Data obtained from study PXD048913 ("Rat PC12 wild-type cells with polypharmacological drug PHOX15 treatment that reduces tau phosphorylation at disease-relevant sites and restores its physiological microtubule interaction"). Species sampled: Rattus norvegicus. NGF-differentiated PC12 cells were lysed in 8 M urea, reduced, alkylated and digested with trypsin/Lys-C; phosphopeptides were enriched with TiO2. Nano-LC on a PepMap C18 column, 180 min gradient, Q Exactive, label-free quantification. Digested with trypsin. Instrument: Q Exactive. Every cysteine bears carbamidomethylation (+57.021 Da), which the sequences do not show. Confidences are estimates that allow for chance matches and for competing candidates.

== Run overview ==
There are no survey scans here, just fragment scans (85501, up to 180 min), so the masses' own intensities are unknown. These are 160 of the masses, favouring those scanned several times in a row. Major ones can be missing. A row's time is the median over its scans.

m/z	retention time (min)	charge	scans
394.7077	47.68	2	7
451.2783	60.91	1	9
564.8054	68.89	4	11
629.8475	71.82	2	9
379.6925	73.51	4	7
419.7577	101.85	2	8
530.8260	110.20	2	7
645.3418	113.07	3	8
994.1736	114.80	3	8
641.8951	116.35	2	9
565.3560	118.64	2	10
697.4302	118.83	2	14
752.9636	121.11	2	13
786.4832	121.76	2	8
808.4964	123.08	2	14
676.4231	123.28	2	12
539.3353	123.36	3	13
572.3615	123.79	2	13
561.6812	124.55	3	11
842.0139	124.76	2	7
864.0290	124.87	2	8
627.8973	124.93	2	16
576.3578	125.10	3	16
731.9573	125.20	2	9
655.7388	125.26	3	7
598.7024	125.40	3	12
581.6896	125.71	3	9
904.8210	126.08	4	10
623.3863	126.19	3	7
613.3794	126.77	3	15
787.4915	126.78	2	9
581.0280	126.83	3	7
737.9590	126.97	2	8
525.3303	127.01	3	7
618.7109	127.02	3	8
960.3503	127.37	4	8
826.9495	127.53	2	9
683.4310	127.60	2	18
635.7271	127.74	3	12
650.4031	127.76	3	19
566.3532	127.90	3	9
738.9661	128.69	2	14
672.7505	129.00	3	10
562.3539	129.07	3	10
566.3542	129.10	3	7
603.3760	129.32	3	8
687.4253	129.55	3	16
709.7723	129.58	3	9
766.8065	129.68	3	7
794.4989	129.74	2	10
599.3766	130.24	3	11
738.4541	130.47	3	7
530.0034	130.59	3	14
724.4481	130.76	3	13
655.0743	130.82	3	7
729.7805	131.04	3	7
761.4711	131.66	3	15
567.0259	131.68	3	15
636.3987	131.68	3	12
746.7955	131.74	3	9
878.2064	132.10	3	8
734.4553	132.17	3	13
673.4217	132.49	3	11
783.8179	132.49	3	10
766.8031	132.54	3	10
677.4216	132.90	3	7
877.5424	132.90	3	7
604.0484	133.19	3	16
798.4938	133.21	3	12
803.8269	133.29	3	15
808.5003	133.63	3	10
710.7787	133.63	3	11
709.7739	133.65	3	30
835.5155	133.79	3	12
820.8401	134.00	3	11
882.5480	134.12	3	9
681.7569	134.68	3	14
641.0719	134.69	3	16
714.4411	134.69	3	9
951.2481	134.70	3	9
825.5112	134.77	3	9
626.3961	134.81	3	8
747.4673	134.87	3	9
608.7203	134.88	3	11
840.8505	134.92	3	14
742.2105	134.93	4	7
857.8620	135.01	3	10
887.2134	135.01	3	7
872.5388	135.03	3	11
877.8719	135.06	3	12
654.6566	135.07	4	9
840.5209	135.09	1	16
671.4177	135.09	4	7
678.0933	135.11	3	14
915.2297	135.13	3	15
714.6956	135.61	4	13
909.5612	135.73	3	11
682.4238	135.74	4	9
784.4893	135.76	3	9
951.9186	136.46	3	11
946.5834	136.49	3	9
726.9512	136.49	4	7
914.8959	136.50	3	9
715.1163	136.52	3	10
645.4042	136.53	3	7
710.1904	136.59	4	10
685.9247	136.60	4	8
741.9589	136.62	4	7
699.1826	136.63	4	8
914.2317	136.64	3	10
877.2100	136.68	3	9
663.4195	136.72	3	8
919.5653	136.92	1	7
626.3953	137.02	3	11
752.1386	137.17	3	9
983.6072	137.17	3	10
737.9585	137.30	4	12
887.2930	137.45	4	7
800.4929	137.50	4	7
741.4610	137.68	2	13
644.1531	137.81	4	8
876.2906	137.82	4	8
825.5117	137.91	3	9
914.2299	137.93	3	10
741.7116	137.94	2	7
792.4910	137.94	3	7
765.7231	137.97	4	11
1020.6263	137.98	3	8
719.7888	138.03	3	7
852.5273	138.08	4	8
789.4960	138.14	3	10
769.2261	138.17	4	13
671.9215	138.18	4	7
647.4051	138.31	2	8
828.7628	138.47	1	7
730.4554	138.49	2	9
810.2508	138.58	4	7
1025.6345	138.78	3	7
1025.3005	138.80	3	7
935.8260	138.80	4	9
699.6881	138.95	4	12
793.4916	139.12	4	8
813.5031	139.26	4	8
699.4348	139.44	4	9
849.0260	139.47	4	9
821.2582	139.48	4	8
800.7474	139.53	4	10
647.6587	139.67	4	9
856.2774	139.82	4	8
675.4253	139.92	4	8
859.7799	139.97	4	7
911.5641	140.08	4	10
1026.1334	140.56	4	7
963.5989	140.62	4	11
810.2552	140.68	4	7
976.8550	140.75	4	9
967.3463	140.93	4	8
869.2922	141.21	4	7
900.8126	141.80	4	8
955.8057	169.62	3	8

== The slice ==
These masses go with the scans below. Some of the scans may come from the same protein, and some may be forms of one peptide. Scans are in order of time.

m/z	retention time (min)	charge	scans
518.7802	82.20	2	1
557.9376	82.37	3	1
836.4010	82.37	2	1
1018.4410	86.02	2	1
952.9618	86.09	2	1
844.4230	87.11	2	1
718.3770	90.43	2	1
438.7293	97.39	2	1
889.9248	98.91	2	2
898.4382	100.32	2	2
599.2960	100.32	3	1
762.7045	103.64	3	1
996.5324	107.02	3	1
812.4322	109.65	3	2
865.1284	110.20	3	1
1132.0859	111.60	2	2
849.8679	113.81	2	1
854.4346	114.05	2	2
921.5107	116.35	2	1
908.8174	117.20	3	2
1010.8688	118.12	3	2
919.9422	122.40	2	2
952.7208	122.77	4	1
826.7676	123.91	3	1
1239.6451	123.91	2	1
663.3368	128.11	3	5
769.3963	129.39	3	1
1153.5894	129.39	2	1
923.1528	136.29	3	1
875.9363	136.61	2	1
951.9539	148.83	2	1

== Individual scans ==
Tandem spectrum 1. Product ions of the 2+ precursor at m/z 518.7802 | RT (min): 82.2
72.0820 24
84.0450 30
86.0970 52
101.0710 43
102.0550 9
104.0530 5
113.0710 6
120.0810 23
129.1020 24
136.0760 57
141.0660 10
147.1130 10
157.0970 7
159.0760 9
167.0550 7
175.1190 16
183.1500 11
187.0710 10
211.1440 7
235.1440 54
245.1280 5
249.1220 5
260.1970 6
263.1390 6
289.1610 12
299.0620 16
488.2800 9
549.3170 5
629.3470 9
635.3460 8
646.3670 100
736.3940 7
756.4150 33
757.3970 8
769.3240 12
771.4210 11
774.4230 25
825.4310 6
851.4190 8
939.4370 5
Best hit: YVQPFLNR
How sure: very high, 99%
Protein: GPI-anchor transamidase component PIGS (Pigs, Q5XI31)
Explained peaks:
y5 646.3670
Y immonium 136.0760
a2 235.1440
L/I immonium 86.0970
Q immonium 101.0710
Q-17 immonium 84.0450
y6 774.4230
V immonium 72.0820
F immonium 120.0810
y1 175.1190
y2 289.1610
y5-17 629.3470
y6-17 757.3970
b2 263.1390
b2-18 245.1280
y4 549.3170

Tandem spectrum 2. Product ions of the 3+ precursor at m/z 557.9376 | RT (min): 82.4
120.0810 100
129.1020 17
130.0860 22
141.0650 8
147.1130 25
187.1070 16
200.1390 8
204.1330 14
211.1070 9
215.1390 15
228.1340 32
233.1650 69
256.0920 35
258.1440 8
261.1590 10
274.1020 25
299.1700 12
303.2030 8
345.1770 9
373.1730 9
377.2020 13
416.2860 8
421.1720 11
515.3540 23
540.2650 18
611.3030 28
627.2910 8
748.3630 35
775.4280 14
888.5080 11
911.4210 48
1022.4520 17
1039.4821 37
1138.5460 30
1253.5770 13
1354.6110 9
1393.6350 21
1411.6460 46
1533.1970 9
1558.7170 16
Best hit: IFGTDVQYHAYTEK
How sure: very high, 99%
Protein: Methylsterol monooxygenase 1 (Msmo1, O35532)
Explained peaks:
F immonium 120.0810
a2 233.1650
y7 911.4210
y12 1411.6460
y8 1039.4821
y6 748.3630
internal-GTD-18 256.0920
internal-VQ 228.1340
y9 1138.5460
y5 611.3030
internal-GTD 274.1020
y1 147.1130
y1-17 130.0860
y12-18 1393.6350
y4 540.2650
y8-17 1022.4520
y1-18 129.1020
y13 1558.7170
y3 377.2020
y10 1253.5770
internal-FGTD 421.1720
b2 261.1590
y11 1354.6110
internal-GTDV 373.1730
internal-VQ-28 200.1390
y10^2 627.2910
y2-18 258.1440

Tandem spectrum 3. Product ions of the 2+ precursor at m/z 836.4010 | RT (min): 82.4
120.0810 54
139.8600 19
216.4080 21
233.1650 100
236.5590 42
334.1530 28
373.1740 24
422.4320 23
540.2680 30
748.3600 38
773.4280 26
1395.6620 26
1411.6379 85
Same neutral mass as scan 2, at another charge and at about the same time. Recurring here: scan 2's y4, y6 and y12.
Best hit: IFGTDVQYHAYTEK
How sure: low, 60%
Protein: Methylsterol monooxygenase 1 (Msmo1, O35532), if the peptide is right
Explained peaks:
a2 233.1650
y12 1411.6379
F immonium 120.0810
y6 748.3600
y4 540.2680
internal-GTDV 373.1740

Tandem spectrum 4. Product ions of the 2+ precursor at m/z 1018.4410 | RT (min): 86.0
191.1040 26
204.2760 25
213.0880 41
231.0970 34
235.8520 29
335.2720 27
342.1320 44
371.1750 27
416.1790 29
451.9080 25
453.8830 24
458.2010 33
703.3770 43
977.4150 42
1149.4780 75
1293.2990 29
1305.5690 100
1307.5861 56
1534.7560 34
Best hit: ETEGQWGVTAAEEEEENK
How sure: low, 60%
Protein: Tubulin gamma complex component 3 (Tubgcp3, A0A8I6GLP6), if the peptide is right
Explained peaks:
y12 1305.5690
y10 1149.4780
b3-18 342.1320
y8 977.4150
b2-18 213.0880
b2 231.0970
internal-TEGQ 416.1790

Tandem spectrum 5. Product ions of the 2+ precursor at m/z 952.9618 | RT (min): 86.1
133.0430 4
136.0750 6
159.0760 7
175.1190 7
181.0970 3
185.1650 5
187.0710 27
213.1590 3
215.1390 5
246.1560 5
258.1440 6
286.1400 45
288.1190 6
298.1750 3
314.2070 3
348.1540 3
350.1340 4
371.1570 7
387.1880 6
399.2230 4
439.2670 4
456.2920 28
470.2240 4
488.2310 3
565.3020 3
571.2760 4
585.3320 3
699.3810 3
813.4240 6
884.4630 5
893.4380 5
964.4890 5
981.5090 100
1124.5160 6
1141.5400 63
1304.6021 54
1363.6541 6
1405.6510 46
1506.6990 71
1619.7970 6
Best hit: GEVITTYCPANNEPIAR
How sure: very high, 99%
Protein: Alpha-aminoadipic semialdehyde dehydrogenase (Aldh7a1, Q64057)
Explained peaks:
y9 981.5090
y13 1506.6990
y10 1141.5400
y11 1304.6021
y12 1405.6510
b3 286.1400
y4 456.2920
b2 187.0710
a2 159.0760
y1 175.1190
y10-17 1124.5160
Y immonium 136.0750
a3 258.1440
y7 813.4240
y14 1619.7970
internal-VI-28 185.1650
y8 884.4630
y2 246.1560
internal-IT 215.1390
y9-17 964.4890
C(cam) immonium 133.0430
b4 399.2230
y4-17 439.2670
y10^2 571.2760
y5 585.3320
y6 699.3810
internal-VI 213.1590
internal-VIT 314.2070

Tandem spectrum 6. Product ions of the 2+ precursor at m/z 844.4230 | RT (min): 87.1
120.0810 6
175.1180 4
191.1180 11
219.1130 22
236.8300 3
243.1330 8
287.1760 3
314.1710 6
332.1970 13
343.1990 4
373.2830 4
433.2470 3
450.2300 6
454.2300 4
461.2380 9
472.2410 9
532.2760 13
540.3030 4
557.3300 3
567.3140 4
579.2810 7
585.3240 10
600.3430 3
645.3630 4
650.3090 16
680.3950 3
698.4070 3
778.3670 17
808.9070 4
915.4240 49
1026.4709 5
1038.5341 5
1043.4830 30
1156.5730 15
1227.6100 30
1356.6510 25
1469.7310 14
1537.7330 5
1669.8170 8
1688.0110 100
Best hit: AFLEALQHQAETSSR
How sure: very high, 99%
Protein: Heat shock protein 75 kDa, mitochondrial (Trap1, Q5XHZ0)
Explained peaks:
y8 915.4240
y9 1043.4830
y11 1227.6100
y12 1356.6510
b2 219.1130
y7 778.3670
y6 650.3090
y10 1156.5730
y13 1469.7310
b5 532.2760
b3 332.1970
a2 191.1180
b4 461.2380
internal-LE 243.1330
internal-LEA 314.1710
y4 450.2300
F immonium 120.0810
b9 1038.5341
y9-17 1026.4709
b6 645.3630
y14^2 808.9070
y1 175.1180
a4 433.2470

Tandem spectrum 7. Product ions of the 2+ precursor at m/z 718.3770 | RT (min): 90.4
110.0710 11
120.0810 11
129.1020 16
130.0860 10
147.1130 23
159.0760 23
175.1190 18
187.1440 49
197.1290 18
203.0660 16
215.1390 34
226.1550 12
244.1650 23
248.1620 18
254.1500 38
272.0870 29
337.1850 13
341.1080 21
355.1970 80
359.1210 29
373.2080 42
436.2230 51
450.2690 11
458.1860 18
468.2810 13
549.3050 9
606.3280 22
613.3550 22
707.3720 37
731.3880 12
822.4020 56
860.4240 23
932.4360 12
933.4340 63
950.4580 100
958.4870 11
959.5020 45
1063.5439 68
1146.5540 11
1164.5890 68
Best hit: GTITIQDTGIGMTK
How sure: very high, 99%
Protein: Heat shock protein 75 kDa, mitochondrial (Trap1, Q5XHZ0)
Explained peaks:
y9 950.4580
b4-18 355.1970
y10 1063.5439
y11 1164.5890
y9-17 933.4340
y8 822.4020
y4 436.2230
internal-TI-28 187.1440
b4 373.2080
b3-18 254.1500
y7 707.3720
internal-TI 215.1390
b2 159.0760
a3 244.1650
y1 147.1130
y6 606.3280
y2 248.1620
internal-TI-18 197.1290
y1-18 129.1020
b5-18 468.2810
y1-17 130.0860
y5 549.3050

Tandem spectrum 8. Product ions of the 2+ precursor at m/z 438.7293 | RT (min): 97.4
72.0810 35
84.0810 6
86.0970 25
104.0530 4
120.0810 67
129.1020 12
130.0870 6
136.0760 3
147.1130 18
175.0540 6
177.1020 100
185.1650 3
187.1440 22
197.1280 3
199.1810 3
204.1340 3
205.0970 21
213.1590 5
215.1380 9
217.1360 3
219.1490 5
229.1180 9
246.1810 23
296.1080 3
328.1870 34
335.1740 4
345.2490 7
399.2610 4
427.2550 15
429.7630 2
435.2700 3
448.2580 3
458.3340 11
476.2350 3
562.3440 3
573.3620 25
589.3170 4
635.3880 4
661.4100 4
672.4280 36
Best hit: VLDVDGMK
How sure: high, 95%
Protein: Ras-related protein Rab-26 (Rab26, P51156) (or a close relative)
Explained peaks:
V immonium 72.0810
b3 328.1870
L/I immonium 86.0970
y1 147.1130
b4 427.2550
y1-18 129.1020
K-17 immonium 84.0810
y1-17 130.0870
b2 213.1590
a4 399.2610
y3 335.1740
M immonium 104.0530
a2 185.1650
Apparently also in the isolation window: GFVDLVVK [z=2] - b2 205.0970, y2 246.1810, y3 345.2490, y4 458.3340, y5 573.3620, y6 672.4280

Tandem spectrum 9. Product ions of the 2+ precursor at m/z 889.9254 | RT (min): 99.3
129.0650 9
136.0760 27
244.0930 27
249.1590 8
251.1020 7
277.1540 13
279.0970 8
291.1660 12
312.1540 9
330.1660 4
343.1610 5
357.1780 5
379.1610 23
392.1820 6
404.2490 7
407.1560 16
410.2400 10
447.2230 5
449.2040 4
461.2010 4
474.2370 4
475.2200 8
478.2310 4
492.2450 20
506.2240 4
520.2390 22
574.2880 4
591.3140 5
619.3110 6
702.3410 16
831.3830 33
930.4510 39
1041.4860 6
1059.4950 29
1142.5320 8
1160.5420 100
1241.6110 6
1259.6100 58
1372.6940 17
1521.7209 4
Best hit: GADYLVTEVEN[Ammonia-loss]GGSLGSK
How sure: moderate, 70%
Protein: Pyruvate kinase PKM (Pkm, P11980), if the peptide is right
Explained peaks:
y12 1160.5420
y13 1259.6100
y10 930.4510
y9 831.3830
y11 1059.4950
b3 244.0930
Y immonium 136.0760
a4 379.1610
b5 520.2390
a5 492.2450
y14 1372.6940
y8 702.3410
b4 407.1560
internal-YL 277.1540
y3 291.1660
internal-VTE-18 312.1540
b2 129.0650
internal-DY 279.0970
y12-18 1142.5320
internal-YL-28 249.1590
internal-DY-28 251.1020
y4 404.2490
y11-18 1041.4860
b6 619.3110
internal-DYL 392.1820
a6 591.3140
internal-VTE 330.1660

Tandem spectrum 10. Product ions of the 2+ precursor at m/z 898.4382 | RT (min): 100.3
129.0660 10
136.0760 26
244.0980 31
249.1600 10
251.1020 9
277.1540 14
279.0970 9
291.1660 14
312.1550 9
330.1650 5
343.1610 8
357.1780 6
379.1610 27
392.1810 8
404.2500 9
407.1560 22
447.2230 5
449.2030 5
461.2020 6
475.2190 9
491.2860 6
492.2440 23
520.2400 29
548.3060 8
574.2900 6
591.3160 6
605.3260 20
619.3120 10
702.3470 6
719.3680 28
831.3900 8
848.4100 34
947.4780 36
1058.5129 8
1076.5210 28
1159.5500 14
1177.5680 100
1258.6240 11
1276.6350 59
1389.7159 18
Best hit: GADYLVTEVENGGSLGSK
How sure: very high, 99%
Protein: Pyruvate kinase PKM (Pkm, P11980)
Explained peaks:
y12 1177.5680
y13 1276.6350
y10 947.4780
y9 848.4100
b5 520.2400
y11 1076.5210
y8 719.3680
a4 379.1610
Y immonium 136.0760
a5 492.2440
b4 407.1560
y7 605.3260
y14 1389.7159
internal-YL 277.1540
y3 291.1660
y12-18 1159.5500
y13-18 1258.6240
b6 619.3120
internal-YL-28 249.1600
b2 129.0660
internal-VTE-18 312.1550
internal-DY-28 251.1020
y4 404.2500
internal-DY 279.0970
y6 548.3060
internal-DYL 392.1810
b8-18 831.3900
y11-18 1058.5129
internal-VEN 343.1610
y5 491.2860
a6 591.3160
b7-18 702.3470
internal-VTE 330.1650

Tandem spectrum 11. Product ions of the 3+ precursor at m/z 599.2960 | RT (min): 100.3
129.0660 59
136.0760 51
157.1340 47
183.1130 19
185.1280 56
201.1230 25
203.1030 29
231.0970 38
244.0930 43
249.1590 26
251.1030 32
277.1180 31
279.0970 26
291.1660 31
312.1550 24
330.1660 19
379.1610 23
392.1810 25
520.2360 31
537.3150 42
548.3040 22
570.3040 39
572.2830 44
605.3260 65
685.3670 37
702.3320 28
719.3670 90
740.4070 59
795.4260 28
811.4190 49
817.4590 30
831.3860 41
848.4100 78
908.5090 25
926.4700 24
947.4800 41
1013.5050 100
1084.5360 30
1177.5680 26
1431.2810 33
Same neutral mass as scan 10, in a different charge state and at about the same time. Recurring here: scan 10's b5, y3, y6, y7, y8, y9, y10 and y12.
Best hit: GADYLVTEVENGGSLGSK
How sure: very high, 99%
Protein: Pyruvate kinase PKM (Pkm, P11980)
Explained peaks:
y8 719.3670
y9 848.4100
y7 605.3260
b2 129.0660
Y immonium 136.0760
b3 244.0930
b8-18 831.3860
y10 947.4800
y3 291.1660
b5 520.2360
y12 1177.5680
internal-DYL 392.1810
internal-VTE-18 312.1550
y6 548.3040
internal-VTE 330.1660
Apparently also in the isolation window: LASDAGIFFTR [z=2] - b2 185.1280, y4 570.3040, y6 740.4070, y8 926.4700, y9 1013.5050, y10 1084.5360

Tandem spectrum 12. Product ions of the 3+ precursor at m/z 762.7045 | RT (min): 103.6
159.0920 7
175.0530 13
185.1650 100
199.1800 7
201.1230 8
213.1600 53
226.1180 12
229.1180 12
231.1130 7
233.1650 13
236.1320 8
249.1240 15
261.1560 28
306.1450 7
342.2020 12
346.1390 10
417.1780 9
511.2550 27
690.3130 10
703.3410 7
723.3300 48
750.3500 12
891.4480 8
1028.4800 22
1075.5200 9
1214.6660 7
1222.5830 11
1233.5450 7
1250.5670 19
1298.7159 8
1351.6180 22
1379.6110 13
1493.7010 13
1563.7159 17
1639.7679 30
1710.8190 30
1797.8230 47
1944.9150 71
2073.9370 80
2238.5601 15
Best hit: LVEFSAFLEQQRDPDSYNK
How sure: very high, 99%
Protein: TEA domain transcription factor 1 (Tead1, A0A0G2K2N3)
Explained peaks:
a2 185.1650
y17 2073.9370
y16 1944.9150
b2 213.1600
y6 723.3300
y15 1797.8230
y14 1710.8190
y13 1639.7679
y2 261.1560
y4 511.2550
y17-18^2 1028.4800
y10 1250.5670
y11 1379.6110
b3 342.2020
internal-VE 229.1180
y11^2 690.3130
internal-VE-28 201.1230
internal-FSA 306.1450
y10-17 1233.5450

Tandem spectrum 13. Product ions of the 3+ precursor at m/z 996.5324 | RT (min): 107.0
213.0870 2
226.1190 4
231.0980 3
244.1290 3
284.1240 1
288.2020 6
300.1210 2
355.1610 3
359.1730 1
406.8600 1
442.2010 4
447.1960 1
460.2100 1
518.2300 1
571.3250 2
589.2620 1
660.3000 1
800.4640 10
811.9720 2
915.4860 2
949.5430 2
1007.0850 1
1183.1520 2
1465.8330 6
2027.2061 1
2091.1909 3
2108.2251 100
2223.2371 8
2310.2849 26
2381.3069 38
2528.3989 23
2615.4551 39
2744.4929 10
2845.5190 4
Best hit: AATESFASDPILYRPVAVALDTKGPEIR
How sure: very high, 99%
Protein: Pyruvate kinase PKM (Pkm, P11980)
Explained peaks:
y19 2108.2251
y24 2615.4551
y22 2381.3069
y21 2310.2849
y23 2528.3989
y25 2744.4929
y7 800.4640
y20 2223.2371
y2 288.2020
y14 1465.8330
b3-18 226.1190
b5-18 442.2010
y26 2845.5190
b3 244.1290
internal-TE 231.0980
y19-17 2091.1909
b4-18 355.1610
internal-SDP 300.1210
y5 571.3250
y17^2 949.5430
internal-DP 213.0870
y8 915.4860
b7-18 660.3000
b5 460.2100
b6-18 589.2620
internal-GPE 284.1240

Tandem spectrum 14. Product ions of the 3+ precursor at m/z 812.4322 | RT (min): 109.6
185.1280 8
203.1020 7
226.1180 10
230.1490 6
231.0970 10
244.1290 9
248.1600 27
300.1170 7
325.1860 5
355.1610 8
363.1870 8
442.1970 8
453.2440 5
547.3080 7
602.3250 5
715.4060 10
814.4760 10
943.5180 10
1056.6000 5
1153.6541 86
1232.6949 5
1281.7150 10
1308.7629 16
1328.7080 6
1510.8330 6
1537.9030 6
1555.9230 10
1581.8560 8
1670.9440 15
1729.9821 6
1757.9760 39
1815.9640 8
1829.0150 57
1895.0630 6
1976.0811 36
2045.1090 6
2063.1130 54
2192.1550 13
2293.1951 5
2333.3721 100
Relative to scan 13, the neutral mass is about 552.30 Da lighter. Recurring here: that scan's b3. Moved by the same mass: that scan's y7 to 248.1600 (y2 here), y8 to 363.1870 (y3 here), y19 to 1555.9230 (y14 here), y20 to 1670.9440 (y15 here), y21 to 1757.9760 (y16 here).
Best hit: AATESFASDPILYRPVAVALDTK
How sure: very high, 99%
Protein: Pyruvate kinase PKM (Pkm, P11980)
Explained peaks:
y17 1829.0150
y19 2063.1130
y16 1757.9760
y18 1976.0811
y2 248.1600
y15 1670.9440
y20 2192.1550
internal-TE 231.0970
y14 1555.9230
b3-18 226.1180
b3 244.1290
y3 363.1870
b5-18 442.1970
b4-18 355.1610
internal-TE-28 203.1020
y5 547.3080
internal-SDP 300.1170
y2-18 230.1490
y19-18 2045.1090
y14-18 1537.9030
y21 2293.1951
y11 1232.6949
Apparently also in the isolation window: LAGTQPLEVLEAVQR [z=2] - b2 185.1280, y5 602.3250, y6 715.4060, y7 814.4760, y8 943.5180, y9 1056.6000, y10 1153.6541, y11 1281.7150

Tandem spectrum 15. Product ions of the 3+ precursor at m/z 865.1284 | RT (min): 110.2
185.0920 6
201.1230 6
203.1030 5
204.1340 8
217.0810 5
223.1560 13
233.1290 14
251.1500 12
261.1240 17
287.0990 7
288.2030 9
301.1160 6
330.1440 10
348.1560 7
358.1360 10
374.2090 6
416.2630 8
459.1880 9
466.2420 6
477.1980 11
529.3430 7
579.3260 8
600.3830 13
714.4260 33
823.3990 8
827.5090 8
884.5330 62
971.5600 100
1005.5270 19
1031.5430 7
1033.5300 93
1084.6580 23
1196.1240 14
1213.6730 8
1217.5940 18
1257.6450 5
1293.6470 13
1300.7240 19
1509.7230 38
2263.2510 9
Best hit: TTETYRAPLPYSEISGLNALQLR
How sure: very high, 99%
Protein: GPI-anchor transamidase component PIGS (Pigs, Q5XI31)
Explained peaks:
y9 971.5600
b9 1033.5300
y8 884.5330
b13 1509.7230
y6 714.4260
y10 1084.6580
y12 1300.7240
internal-PY 261.1240
internal-PY-28 233.1290
b11 1293.6470
y5 600.3830
internal-PYSE 477.1980
internal-PYS-18 330.1440
y2 288.2030
b7 823.3990
y7 827.5090
y3 416.2630
internal-PYS 348.1560
y4 529.3430
internal-LPY 374.2090
b2-18 185.0920
internal-IS 201.1230
internal-SE 217.0810
b2 203.1030

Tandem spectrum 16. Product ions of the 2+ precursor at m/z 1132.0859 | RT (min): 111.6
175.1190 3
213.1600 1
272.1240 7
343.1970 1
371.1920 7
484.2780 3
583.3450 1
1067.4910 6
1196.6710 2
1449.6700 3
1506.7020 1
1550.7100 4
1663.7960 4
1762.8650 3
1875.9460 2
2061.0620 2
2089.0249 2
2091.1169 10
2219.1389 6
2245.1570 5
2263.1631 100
Best hit: GDVVIVLTGWRPGSGFTNTMR
How sure: high, 90%
Protein: Pyruvate kinase PKM (Pkm, P11980)
Explained peaks:
precursor 2263.1631
y19 2091.1169
b3 272.1240
b4 371.1920
y10 1067.4910
y15-17 1663.7960
y14-17 1550.7100
b5 484.2780
y16-17 1762.8650
y1 175.1190
y13-17 1449.6700
y17-17 1875.9460
b11 1196.6710
b6 583.3450
a4 343.1970

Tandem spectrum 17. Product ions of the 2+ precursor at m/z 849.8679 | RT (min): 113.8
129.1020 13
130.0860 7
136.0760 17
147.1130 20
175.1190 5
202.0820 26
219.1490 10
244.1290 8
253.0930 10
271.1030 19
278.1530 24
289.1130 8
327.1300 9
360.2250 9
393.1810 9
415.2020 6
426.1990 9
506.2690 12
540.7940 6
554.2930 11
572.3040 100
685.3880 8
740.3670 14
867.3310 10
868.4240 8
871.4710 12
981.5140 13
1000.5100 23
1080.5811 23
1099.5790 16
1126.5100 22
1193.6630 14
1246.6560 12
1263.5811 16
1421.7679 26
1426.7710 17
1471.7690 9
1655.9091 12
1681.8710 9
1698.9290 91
Best hit: [Acetyl]-MDFHSCLYDIAER
How sure: high, 90%
Protein: Caspase-8 (Casp8, Q9JHX4)
Explained peaks:
y9 1126.5100
Y immonium 136.0760
y10 1263.5811
y1 175.1190

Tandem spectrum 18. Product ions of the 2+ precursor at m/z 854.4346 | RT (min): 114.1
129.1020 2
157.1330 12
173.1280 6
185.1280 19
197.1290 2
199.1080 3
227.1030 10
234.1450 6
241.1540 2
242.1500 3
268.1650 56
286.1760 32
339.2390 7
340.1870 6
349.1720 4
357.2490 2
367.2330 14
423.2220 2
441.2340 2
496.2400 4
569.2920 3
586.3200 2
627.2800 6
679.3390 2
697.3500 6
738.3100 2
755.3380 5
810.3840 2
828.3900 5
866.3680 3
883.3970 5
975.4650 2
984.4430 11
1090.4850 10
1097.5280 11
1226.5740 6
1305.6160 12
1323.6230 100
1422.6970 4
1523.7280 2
Best hit: ALTVPELTQQMFDSK
How sure: very high, 99%
Protein: Tubulin beta-2B chain (Tubb2b, Q3KRE8) (or a close relative)
Explained peaks:
y11 1323.6230
b3-18 268.1650
b3 286.1760
b2 185.1280
b4-18 367.2330
y11-18 1305.6160
a2 157.1330
y8 984.4430
y9 1097.5280
internal-PE 227.1030
y2 234.1450
internal-PEL 340.1870
y10 1226.5740
y5 627.2800
internal-PELTQQ 697.3500
y6 755.3380
y7 883.3970
y12 1422.6970
y4 496.2400
y3 349.1720
internal-PE-28 199.1080
internal-PELTQ 569.2920
y7-17 866.3680
y6-17 738.3100
internal-PELT 441.2340
y1-18 129.1020
internal-VP 197.1290
y13 1523.7280

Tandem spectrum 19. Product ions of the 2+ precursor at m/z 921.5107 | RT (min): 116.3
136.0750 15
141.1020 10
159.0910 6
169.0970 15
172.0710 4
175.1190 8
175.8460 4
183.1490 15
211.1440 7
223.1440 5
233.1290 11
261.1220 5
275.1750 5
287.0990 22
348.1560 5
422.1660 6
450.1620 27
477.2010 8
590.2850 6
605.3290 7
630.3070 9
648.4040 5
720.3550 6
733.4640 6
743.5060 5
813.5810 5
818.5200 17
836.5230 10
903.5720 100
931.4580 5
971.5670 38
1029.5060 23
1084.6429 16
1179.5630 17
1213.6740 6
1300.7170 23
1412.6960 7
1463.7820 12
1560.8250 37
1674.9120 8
Compared with scan 15, this peptide measures about 751.36 Da lighter. Recurring here: scan 15's y9, y10 and y12.
Best hit: APLPYSEISGLNALQLR
How sure: very high, 99%
Protein: GPI-anchor transamidase component PIGS (Pigs, Q5XI31)
Explained peaks:
y9 971.5670
y14 1560.8250
y12 1300.7170
y10 1084.6429
Y immonium 136.0750
b2 169.0970
y13 1463.7820
a2 141.1020
y1 175.1190
y11 1213.6740
internal-PYS 348.1560

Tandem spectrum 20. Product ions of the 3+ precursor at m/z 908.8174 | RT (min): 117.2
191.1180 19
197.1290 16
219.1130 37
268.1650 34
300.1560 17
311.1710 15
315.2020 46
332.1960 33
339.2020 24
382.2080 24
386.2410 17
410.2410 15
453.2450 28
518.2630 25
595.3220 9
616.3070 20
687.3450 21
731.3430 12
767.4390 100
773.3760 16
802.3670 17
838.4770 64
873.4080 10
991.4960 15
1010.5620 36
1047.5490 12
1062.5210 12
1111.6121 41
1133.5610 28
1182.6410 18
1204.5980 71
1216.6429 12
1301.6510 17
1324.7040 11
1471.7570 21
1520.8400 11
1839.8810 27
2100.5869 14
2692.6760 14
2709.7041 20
Best hit: AFLADPSAFAAAAPVAAATTAAPAAAAAPAK
How sure: very high, 99%
Protein: Large ribosomal subunit protein uL10 (Rplp0, P19945)
Explained peaks:
y9 767.4390
b13 1204.5980
y10 838.4770
y3 315.2020
y13 1111.6121
b2 219.1130
y12 1010.5620
internal-APV 268.1650
b3 332.1960
b12 1133.5610
internal-PAAAAA 453.2450
b5 518.2630
internal-PAAAA 382.2080
internal-AAPV 339.2020
b16 1471.7570
a2 191.1180
y14 1182.6410
b14 1301.6510
internal-LAD 300.1560
y4 386.2410
b8 773.3760
internal-PV 197.1290
b10 991.4960
internal-AAAP 311.1710
internal-PVAAA 410.2410
b11 1062.5210
y18 1520.8400

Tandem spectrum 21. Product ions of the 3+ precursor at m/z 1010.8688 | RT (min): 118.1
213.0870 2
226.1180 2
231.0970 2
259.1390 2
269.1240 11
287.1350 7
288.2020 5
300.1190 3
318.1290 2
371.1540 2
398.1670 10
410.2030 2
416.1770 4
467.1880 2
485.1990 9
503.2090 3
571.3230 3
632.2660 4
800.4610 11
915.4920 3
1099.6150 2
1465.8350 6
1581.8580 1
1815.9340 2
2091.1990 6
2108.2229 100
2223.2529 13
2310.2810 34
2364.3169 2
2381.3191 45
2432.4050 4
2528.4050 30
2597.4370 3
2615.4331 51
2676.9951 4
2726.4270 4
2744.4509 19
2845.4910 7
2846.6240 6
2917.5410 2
Against scan 13, the neutral mass is about 43.01 Da heavier. The peaks in common include scan 13's y19, y20, y21, y22, y23, y24, y25 and y26. Moved by the same mass: scan 13's b3 to 287.1350, b5 to 503.2090.
Best hit: [Carbamyl]-AATESFASDPILYRPVAVALDTKGPEIR
How sure: high, 85%
Protein: Pyruvate kinase PKM (Pkm, P11980)
Explained peaks:
y19 2108.2229
y24 2615.4331
y22 2381.3191
y21 2310.2810
y23 2528.4050
y25 2744.4509
y20 2223.2529
y7 800.4610
b3-18 269.1240
b4-18 398.1670
b5-18 485.1990
y26 2845.4910
b3 287.1350
y19-17 2091.1990
y14 1465.8350
y2 288.2020
b4 416.1770
y25-18 2726.4270
b6-18 632.2660
y8 915.4920
y5 571.3230
internal-SDP 300.1190
y24-18 2597.4370
b5 503.2090
internal-TES 318.1290
y10 1099.6150
internal-TE 231.0970
internal-DP 213.0870
internal-ASDP 371.1540
y22-17 2364.3169
a3 259.1390

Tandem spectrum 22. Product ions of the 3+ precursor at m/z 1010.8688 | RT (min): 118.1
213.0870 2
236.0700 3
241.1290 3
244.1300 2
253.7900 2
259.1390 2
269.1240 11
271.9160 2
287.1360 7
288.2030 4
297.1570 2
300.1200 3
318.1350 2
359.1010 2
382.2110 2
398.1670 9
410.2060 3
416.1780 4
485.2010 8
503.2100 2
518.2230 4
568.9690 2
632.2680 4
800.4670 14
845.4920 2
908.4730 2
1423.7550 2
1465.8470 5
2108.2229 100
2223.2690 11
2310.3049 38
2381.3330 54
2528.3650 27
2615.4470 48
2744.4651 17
Best hit: [Carbamyl]-AATESFASDPILYRPVAVALDTKGPEIR
How sure: low, 40%
Protein: Pyruvate kinase PKM (Pkm, P11980), if the peptide is right
Explained peaks:
y19 2108.2229
y22 2381.3330
y24 2615.4470
y21 2310.3049
y23 2528.3650
y25 2744.4651
y7 800.4670
b3-18 269.1240
y20 2223.2690
b4-18 398.1670
b5-18 485.2010
b3 287.1360
y14 1465.8470
y2 288.2030
b4 416.1780
b6-18 632.2680
internal-SDP 300.1200
internal-DP 213.0870
b5 503.2100
a3 259.1390

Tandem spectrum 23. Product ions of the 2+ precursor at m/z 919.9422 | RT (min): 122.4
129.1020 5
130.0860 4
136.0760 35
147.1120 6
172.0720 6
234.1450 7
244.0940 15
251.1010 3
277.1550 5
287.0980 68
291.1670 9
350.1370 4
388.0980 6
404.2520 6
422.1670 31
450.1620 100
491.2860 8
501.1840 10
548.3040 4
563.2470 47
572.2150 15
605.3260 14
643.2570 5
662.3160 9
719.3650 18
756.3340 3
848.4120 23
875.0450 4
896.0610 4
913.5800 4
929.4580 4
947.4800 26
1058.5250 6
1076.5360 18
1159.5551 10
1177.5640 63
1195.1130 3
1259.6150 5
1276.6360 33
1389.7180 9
Against scan 11, the neutral mass is about 43.00 Da heavier. Shared peaks include that scan's y3, y6, y7, y8, y9, y10 and y12. Shifted by that mass: that scan's b2 to 172.0720, b3 to 287.0980, b5 to 563.2470.
Best hit: [Carbamyl]-GADYLVTEVENGGSLGSK
How sure: high, 90%
Protein: Pyruvate kinase PKM (Pkm, P11980)
Explained peaks:
b4 450.1620
b3 287.0980
y12 1177.5640
b5 563.2470
Y immonium 136.0760
y13 1276.6360
a4 422.1670
y10 947.4800
y9 848.4120
y8 719.3650
internal-EN 244.0940
y7 605.3260
y12-18 1159.5551
y14 1389.7180
b6 662.3160
y3 291.1670
y5 491.2860
y2 234.1450
y4 404.2520
b2 172.0720
y1 147.1120
y1-18 129.1020
internal-YL 277.1550
y13-17 1259.6150
y6 548.3040
y1-17 130.0860
internal-ADY 350.1370

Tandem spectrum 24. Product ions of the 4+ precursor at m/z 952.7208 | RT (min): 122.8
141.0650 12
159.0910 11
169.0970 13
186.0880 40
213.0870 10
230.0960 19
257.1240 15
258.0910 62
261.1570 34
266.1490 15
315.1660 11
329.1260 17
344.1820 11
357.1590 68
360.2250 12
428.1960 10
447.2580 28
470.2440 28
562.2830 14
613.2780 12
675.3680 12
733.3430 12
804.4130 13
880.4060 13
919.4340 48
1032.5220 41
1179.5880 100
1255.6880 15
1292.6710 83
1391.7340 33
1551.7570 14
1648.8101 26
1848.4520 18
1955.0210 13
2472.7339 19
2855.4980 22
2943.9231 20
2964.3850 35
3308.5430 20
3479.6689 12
Best hit: [Acetyl]-STLLIHHPQYAWLQDLGLREDNEGVFNGSWGGR
How sure: low, 60%
Protein: Alpha-aminoadipic semialdehyde dehydrogenase (Aldh7a1, Q64057), if the peptide is right
Explained peaks:
y26 2964.3850
y5 562.2830
y8 880.4060
y7 733.3430
b3 344.1820
W immonium 159.0910
b2-18 213.0870
Apparently also in the isolation window: ANAPCVIFIDELDSVGGK [z=2] - b2 186.0880, b3 257.1240, y3 261.1570, y4 360.2250, y5 447.2580, b6 613.2780, y7 675.3680, y8 804.4130, y9 919.4340, y10 1032.5220, y11 1179.5880, y12 1292.6710, y13 1391.7340

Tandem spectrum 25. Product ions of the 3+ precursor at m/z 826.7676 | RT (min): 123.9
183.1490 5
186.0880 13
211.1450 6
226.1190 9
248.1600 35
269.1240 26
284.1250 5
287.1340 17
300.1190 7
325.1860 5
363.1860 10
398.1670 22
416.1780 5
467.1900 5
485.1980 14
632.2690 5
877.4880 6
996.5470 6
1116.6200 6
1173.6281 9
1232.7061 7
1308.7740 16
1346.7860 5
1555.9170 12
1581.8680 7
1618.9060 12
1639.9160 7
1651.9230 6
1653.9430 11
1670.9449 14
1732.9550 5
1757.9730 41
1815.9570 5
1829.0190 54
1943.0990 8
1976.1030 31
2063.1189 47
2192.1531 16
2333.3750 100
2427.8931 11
Compared with scan 14, the neutral mass is about 43.01 Da heavier. Shared peaks include scan 14's y11, y14, y15, y16, y17, y18, y19 and y20. Moved by the same mass: that scan's b3 to 287.1340.
Best hit: [Carbamyl]-AATESFASDPILYRPVAVALDTK
How sure: high, 85%
Protein: Pyruvate kinase PKM (Pkm, P11980)
Explained peaks:
y17 1829.0190
y19 2063.1189
y16 1757.9730
y2 248.1600
y18 1976.1030
b3-18 269.1240
b4-18 398.1670
b3 287.1340
y20 2192.1531
b5-18 485.1980
y15 1670.9449
b2 186.0880
y14 1555.9170
y15-17 1653.9430
y3 363.1860
y22-18^2 1173.6281
internal-SDP 300.1190
y11 1232.7061
internal-PI 211.1450
b4 416.1780
internal-PI-28 183.1490
b6-18 632.2690

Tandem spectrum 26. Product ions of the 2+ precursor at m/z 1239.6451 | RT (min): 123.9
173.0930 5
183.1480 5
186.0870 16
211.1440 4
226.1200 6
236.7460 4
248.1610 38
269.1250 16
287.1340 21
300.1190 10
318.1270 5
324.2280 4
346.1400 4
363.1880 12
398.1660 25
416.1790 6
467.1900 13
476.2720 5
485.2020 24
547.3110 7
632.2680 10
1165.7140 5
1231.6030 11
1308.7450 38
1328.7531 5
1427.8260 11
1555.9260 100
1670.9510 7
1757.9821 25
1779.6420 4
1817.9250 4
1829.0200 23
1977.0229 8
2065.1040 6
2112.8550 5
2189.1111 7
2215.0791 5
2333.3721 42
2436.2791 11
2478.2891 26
The same neutral mass as scan 25, in a different charge state and at about the same time. Recurring here: that scan's b3, b4, y2, y3, y14, y15, y16 and y17.
Best hit: [Carbamyl]-AATESFASDPILYRPVAVALDTK
How sure: high, 85%
Protein: Pyruvate kinase PKM (Pkm, P11980)
Explained peaks:
y14 1555.9260
y2 248.1610
precursor 2478.2891
y16 1757.9821
b4-18 398.1660
b5-18 485.2020
y17 1829.0200
b3 287.1340
b3-18 269.1250
b2 186.0870
y3 363.1880
internal-SDP 300.1190
b6-18 632.2680
y5 547.3110
y15 1670.9510
b4 416.1790
y4 476.2720
y12-17 1328.7531
internal-PI-28 183.1480
internal-AT 173.0930
internal-PI 211.1440
internal-PIL 324.2280

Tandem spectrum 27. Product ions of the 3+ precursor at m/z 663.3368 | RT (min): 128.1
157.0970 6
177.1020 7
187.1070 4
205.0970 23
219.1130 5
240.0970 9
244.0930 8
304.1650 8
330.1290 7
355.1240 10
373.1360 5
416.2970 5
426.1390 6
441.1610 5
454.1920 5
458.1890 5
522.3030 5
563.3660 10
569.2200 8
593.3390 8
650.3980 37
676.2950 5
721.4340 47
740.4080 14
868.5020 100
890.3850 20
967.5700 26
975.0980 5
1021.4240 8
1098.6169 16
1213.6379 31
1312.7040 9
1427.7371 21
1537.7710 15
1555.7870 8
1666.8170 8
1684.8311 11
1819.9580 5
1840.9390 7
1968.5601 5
Best hit: FGVEQDVDMVFASFIRK
How sure: very high, 99%
Protein: Pyruvate kinase PKM (Pkm, P11980)
Explained peaks:
y7 868.5020
y6 721.4340
y5 650.3980
y10 1213.6379
y8 967.5700
b2 205.0970
y12 1427.7371
b8 890.3850
y9 1098.6169
y13-18 1537.7710
y14 1684.8311
internal-EQD-18 355.1240
y4 563.3660
y11 1312.7040
internal-QD 244.0930
b9 1021.4240
y13 1555.7870
y14-18 1666.8170
b3 304.1650
internal-DVD 330.1290
a2 177.1020
internal-GV 157.0970
b6 676.2950
y3 416.2970
internal-EQD 373.1360
internal-FA 219.1130
internal-QDVD 458.1890

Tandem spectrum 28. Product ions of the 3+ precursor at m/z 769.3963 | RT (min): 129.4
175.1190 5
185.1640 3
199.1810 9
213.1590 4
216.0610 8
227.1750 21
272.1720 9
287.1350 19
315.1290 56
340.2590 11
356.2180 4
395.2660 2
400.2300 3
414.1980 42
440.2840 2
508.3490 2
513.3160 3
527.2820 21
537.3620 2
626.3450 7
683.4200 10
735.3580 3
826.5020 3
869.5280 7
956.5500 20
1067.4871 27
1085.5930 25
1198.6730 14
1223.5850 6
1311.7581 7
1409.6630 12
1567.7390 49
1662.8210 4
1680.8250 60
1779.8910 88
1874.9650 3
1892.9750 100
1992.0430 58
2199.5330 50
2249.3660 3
Relative to scan 16, the neutral mass is about 43.01 Da heavier. Shared peaks include that scan's y1 and y10. Moved by the same mass: that scan's b3 to 315.1290, b4 to 414.1980, b5 to 527.2820, b6 to 626.3450.
Best hit: [Carbamyl]-GDVVIVLTGWRPGSGFTNTMR
How sure: high, 85%
Protein: Pyruvate kinase PKM (Pkm, P11980)
Explained peaks:
y17 1892.9750
y16 1779.8910
y15 1680.8250
y18 1992.0430
b3 315.1290
y14 1567.7390
b4 414.1980
y10 1067.4871
b5 527.2820
a3 287.1350
y12 1409.6630
b2 216.0610
b6 626.3450
y11 1223.5850
y1 175.1190
internal-VI 213.1590
y15-18 1662.8210
y17-18 1874.9650
internal-VI-28 185.1640

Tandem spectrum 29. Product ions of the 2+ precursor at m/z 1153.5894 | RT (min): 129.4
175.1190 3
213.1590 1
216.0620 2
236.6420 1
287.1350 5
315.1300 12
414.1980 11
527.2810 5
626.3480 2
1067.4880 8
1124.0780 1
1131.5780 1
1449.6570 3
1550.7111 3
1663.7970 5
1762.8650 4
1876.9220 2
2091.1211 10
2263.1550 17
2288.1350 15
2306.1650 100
Best hit: [Carbamyl]-GDVVIVLTGWRPGSGFTNTMR
How sure: low, 40%
Protein: Pyruvate kinase PKM (Pkm, P11980), if the peptide is right
Explained peaks:
precursor 2306.1650
b3 315.1300
b4 414.1980
y19 2091.1211
y10 1067.4880
b5 527.2810
y15-17 1663.7970
a3 287.1350
y16-17 1762.8650
y14-17 1550.7111
y1 175.1190
y13-17 1449.6570
b6 626.3480
b2 216.0620

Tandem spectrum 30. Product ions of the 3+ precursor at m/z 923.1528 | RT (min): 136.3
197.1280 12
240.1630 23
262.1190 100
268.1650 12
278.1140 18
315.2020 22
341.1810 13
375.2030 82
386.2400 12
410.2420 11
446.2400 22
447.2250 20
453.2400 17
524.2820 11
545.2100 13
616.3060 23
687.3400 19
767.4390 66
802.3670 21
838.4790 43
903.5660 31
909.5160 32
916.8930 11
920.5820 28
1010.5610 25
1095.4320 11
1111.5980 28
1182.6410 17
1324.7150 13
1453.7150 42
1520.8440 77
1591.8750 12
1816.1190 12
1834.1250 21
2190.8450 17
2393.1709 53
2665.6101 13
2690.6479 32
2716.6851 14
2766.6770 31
Best hit: [Carbamyl]-AFLADPSAFAAAAPVAAATTAAPAAAAAPAK
How sure: low, 40%
Protein: Large ribosomal subunit protein uL10 (Rplp0, P19945), if the peptide is right
Explained peaks:
b2 262.1190
b3 375.2030
y18 1520.8440
y9 767.4390
y10 838.4790
y11 909.5160
y13 1111.5980
y12 1010.5610
b4 446.2400
y3 315.2020
internal-FLAD 447.2250
y14 1182.6410
internal-TAAP 341.1810
y16 1324.7150
y19 1591.8750
internal-APV 268.1650
internal-PV 197.1280
y4 386.2400
internal-PVAAA 410.2420

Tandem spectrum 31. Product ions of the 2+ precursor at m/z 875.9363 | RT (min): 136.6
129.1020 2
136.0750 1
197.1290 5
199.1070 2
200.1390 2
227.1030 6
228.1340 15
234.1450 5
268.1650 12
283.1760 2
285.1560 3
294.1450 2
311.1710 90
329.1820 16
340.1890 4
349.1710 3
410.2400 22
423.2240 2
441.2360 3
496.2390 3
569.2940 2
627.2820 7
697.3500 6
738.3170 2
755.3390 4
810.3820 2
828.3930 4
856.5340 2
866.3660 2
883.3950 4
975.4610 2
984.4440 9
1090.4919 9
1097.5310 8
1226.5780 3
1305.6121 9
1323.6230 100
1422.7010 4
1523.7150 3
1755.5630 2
Relative to scan 18, the neutral mass is about 43.00 Da heavier. Recurring here: scan 18's y5, y6, y7, y8, y9, y10, y11 and y12. Shifted by that mass: that scan's b2 to 228.1340, b3 to 329.1820.
Best hit: [Carbamyl]-ALTVPELTQQMFDSK
How sure: high, 85%
Protein: Tubulin beta-2B chain (Tubb2b, Q3KRE8) (or a close relative)
Explained peaks:
y11 1323.6230
b3-18 311.1710
b4-18 410.2400
b3 329.1820
b2 228.1340
y11-18 1305.6121
y8 984.4440
y9 1097.5310
y5 627.2820
internal-PELTQQ 697.3500
internal-PE 227.1030
y2 234.1450
internal-VP 197.1290
y6 755.3390
internal-PEL 340.1890
y12 1422.7010
y7 883.3950
y10 1226.5780
y4 496.2390
y3 349.1710
internal-PELT 441.2360
internal-PE-28 199.1070
a2 200.1390
internal-PELTQ 569.2940
y6-17 738.3170
y1-18 129.1020
y7-17 866.3660

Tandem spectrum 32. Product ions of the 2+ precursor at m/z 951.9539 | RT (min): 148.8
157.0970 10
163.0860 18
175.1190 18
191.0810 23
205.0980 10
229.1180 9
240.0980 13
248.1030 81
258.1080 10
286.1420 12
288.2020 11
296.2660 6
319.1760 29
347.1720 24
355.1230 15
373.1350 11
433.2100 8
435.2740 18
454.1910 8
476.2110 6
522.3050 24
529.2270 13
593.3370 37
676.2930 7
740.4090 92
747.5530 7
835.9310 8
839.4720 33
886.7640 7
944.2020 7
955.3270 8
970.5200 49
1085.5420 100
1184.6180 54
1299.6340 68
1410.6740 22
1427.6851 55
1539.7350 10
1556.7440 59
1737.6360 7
Best hit: [Carbamyl]-FGVEQDVDMVFASFIR
How sure: high, 85%
Protein: Pyruvate kinase PKM (Pkm, P11980)
Explained peaks:
y9 1085.5420
y6 740.4090
b2 248.1030
y11 1299.6340
y13 1556.7440
y12 1427.6851
y10 1184.6180
y8 970.5200
y5 593.3370
y7 839.4720
a3 319.1760
b3 347.1720
y4 522.3050
b1 191.0810
y12-17 1410.6740
y3 435.2740
a1 163.0860
y1 175.1190
internal-EQD-18 355.1230
internal-EQ-18 240.0980
internal-GVE 286.1420
internal-EQD 373.1350
y2 288.2020
internal-EQ 258.1080
y13-17 1539.7350
internal-GV 157.0970
internal-VE 229.1180
b4 476.2110

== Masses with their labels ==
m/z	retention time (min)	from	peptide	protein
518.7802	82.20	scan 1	YVQPFLNR	Pigs
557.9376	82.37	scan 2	IFGTDVQYHAYTEK	Msmo1
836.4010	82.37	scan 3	IFGTDVQYHAYTEK (uncertain)	Msmo1, if the peptide is right
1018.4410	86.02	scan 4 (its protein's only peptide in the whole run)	ETEGQWGVTAAEEEEENK (uncertain)	Tubgcp3, if the peptide is right (rests on one peptide)
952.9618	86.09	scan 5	GEVITTYCPANNEPIAR	Aldh7a1
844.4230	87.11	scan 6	AFLEALQHQAETSSR	Trap1
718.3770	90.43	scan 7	GTITIQDTGIGMTK	Trap1
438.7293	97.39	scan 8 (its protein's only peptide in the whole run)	VLDVDGMK	Rab26 (or a close relative) (rests on one peptide)
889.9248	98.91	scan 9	GADYLVTEVEN[Ammonia-loss]GGSLGSK (uncertain)	Pkm, if the peptide is right
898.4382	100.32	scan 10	GADYLVTEVENGGSLGSK	Pkm
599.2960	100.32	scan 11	GADYLVTEVENGGSLGSK	Pkm
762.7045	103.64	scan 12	LVEFSAFLEQQRDPDSYNK	Tead1
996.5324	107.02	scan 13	AATESFASDPILYRPVAVALDTKGPEIR	Pkm
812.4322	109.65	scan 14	AATESFASDPILYRPVAVALDTK	Pkm
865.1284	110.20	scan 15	TTETYRAPLPYSEISGLNALQLR	Pigs
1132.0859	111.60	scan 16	GDVVIVLTGWRPGSGFTNTMR	Pkm
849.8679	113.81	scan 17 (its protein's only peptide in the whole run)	[Acetyl]-MDFHSCLYDIAER	Casp8 (rests on one peptide)
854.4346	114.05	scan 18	ALTVPELTQQMFDSK	Tubb2b (or a close relative)
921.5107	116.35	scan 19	APLPYSEISGLNALQLR	Pigs
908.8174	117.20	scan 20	AFLADPSAFAAAAPVAAATTAAPAAAAAPAK	Rplp0
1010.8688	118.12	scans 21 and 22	[Carbamyl]-AATESFASDPILYRPVAVALDTKGPEIR	Pkm
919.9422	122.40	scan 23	[Carbamyl]-GADYLVTEVENGGSLGSK	Pkm
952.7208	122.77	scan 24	[Acetyl]-STLLIHHPQYAWLQDLGLREDNEGVFNGSWGGR (uncertain)	Aldh7a1, if the peptide is right
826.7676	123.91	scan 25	[Carbamyl]-AATESFASDPILYRPVAVALDTK	Pkm
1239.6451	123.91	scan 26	[Carbamyl]-AATESFASDPILYRPVAVALDTK	Pkm
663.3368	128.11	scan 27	FGVEQDVDMVFASFIRK	Pkm
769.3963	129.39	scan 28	[Carbamyl]-GDVVIVLTGWRPGSGFTNTMR	Pkm
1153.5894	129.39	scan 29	[Carbamyl]-GDVVIVLTGWRPGSGFTNTMR (only a guess)	Pkm, if the peptide is right
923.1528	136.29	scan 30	[Carbamyl]-AFLADPSAFAAAAPVAAATTAAPAAAAAPAK (only a guess)	Rplp0, if the peptide is right
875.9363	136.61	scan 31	[Carbamyl]-ALTVPELTQQMFDSK	Tubb2b (or a close relative)
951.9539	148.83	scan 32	[Carbamyl]-FGVEQDVDMVFASFIR	Pkm

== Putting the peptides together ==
- Scans 1, 15 and 19: 3 peptides of GPI-anchor transamidase component PIGS (Pigs, Q5XI31). These scans cover residues 38-60 and 254-261 of its 555 residues.
- Scans 6 and 7: 2 peptides of Heat shock protein 75 kDa, mitochondrial (Trap1, Q5XHZ0). These scans cover residues 154-167 and 184-198 of its 706 residues.
- Scans 10, 11, 13, 14, 16, 21, 23, 25, 26, 27, 28 and 32: 6 peptides of Pyruvate kinase PKM (Pkm, P11980). These scans cover residues 93-120, 189-206, 231-247 and 506-526 of its 531 residues. Scans 9, 22 and 29 may belong here too.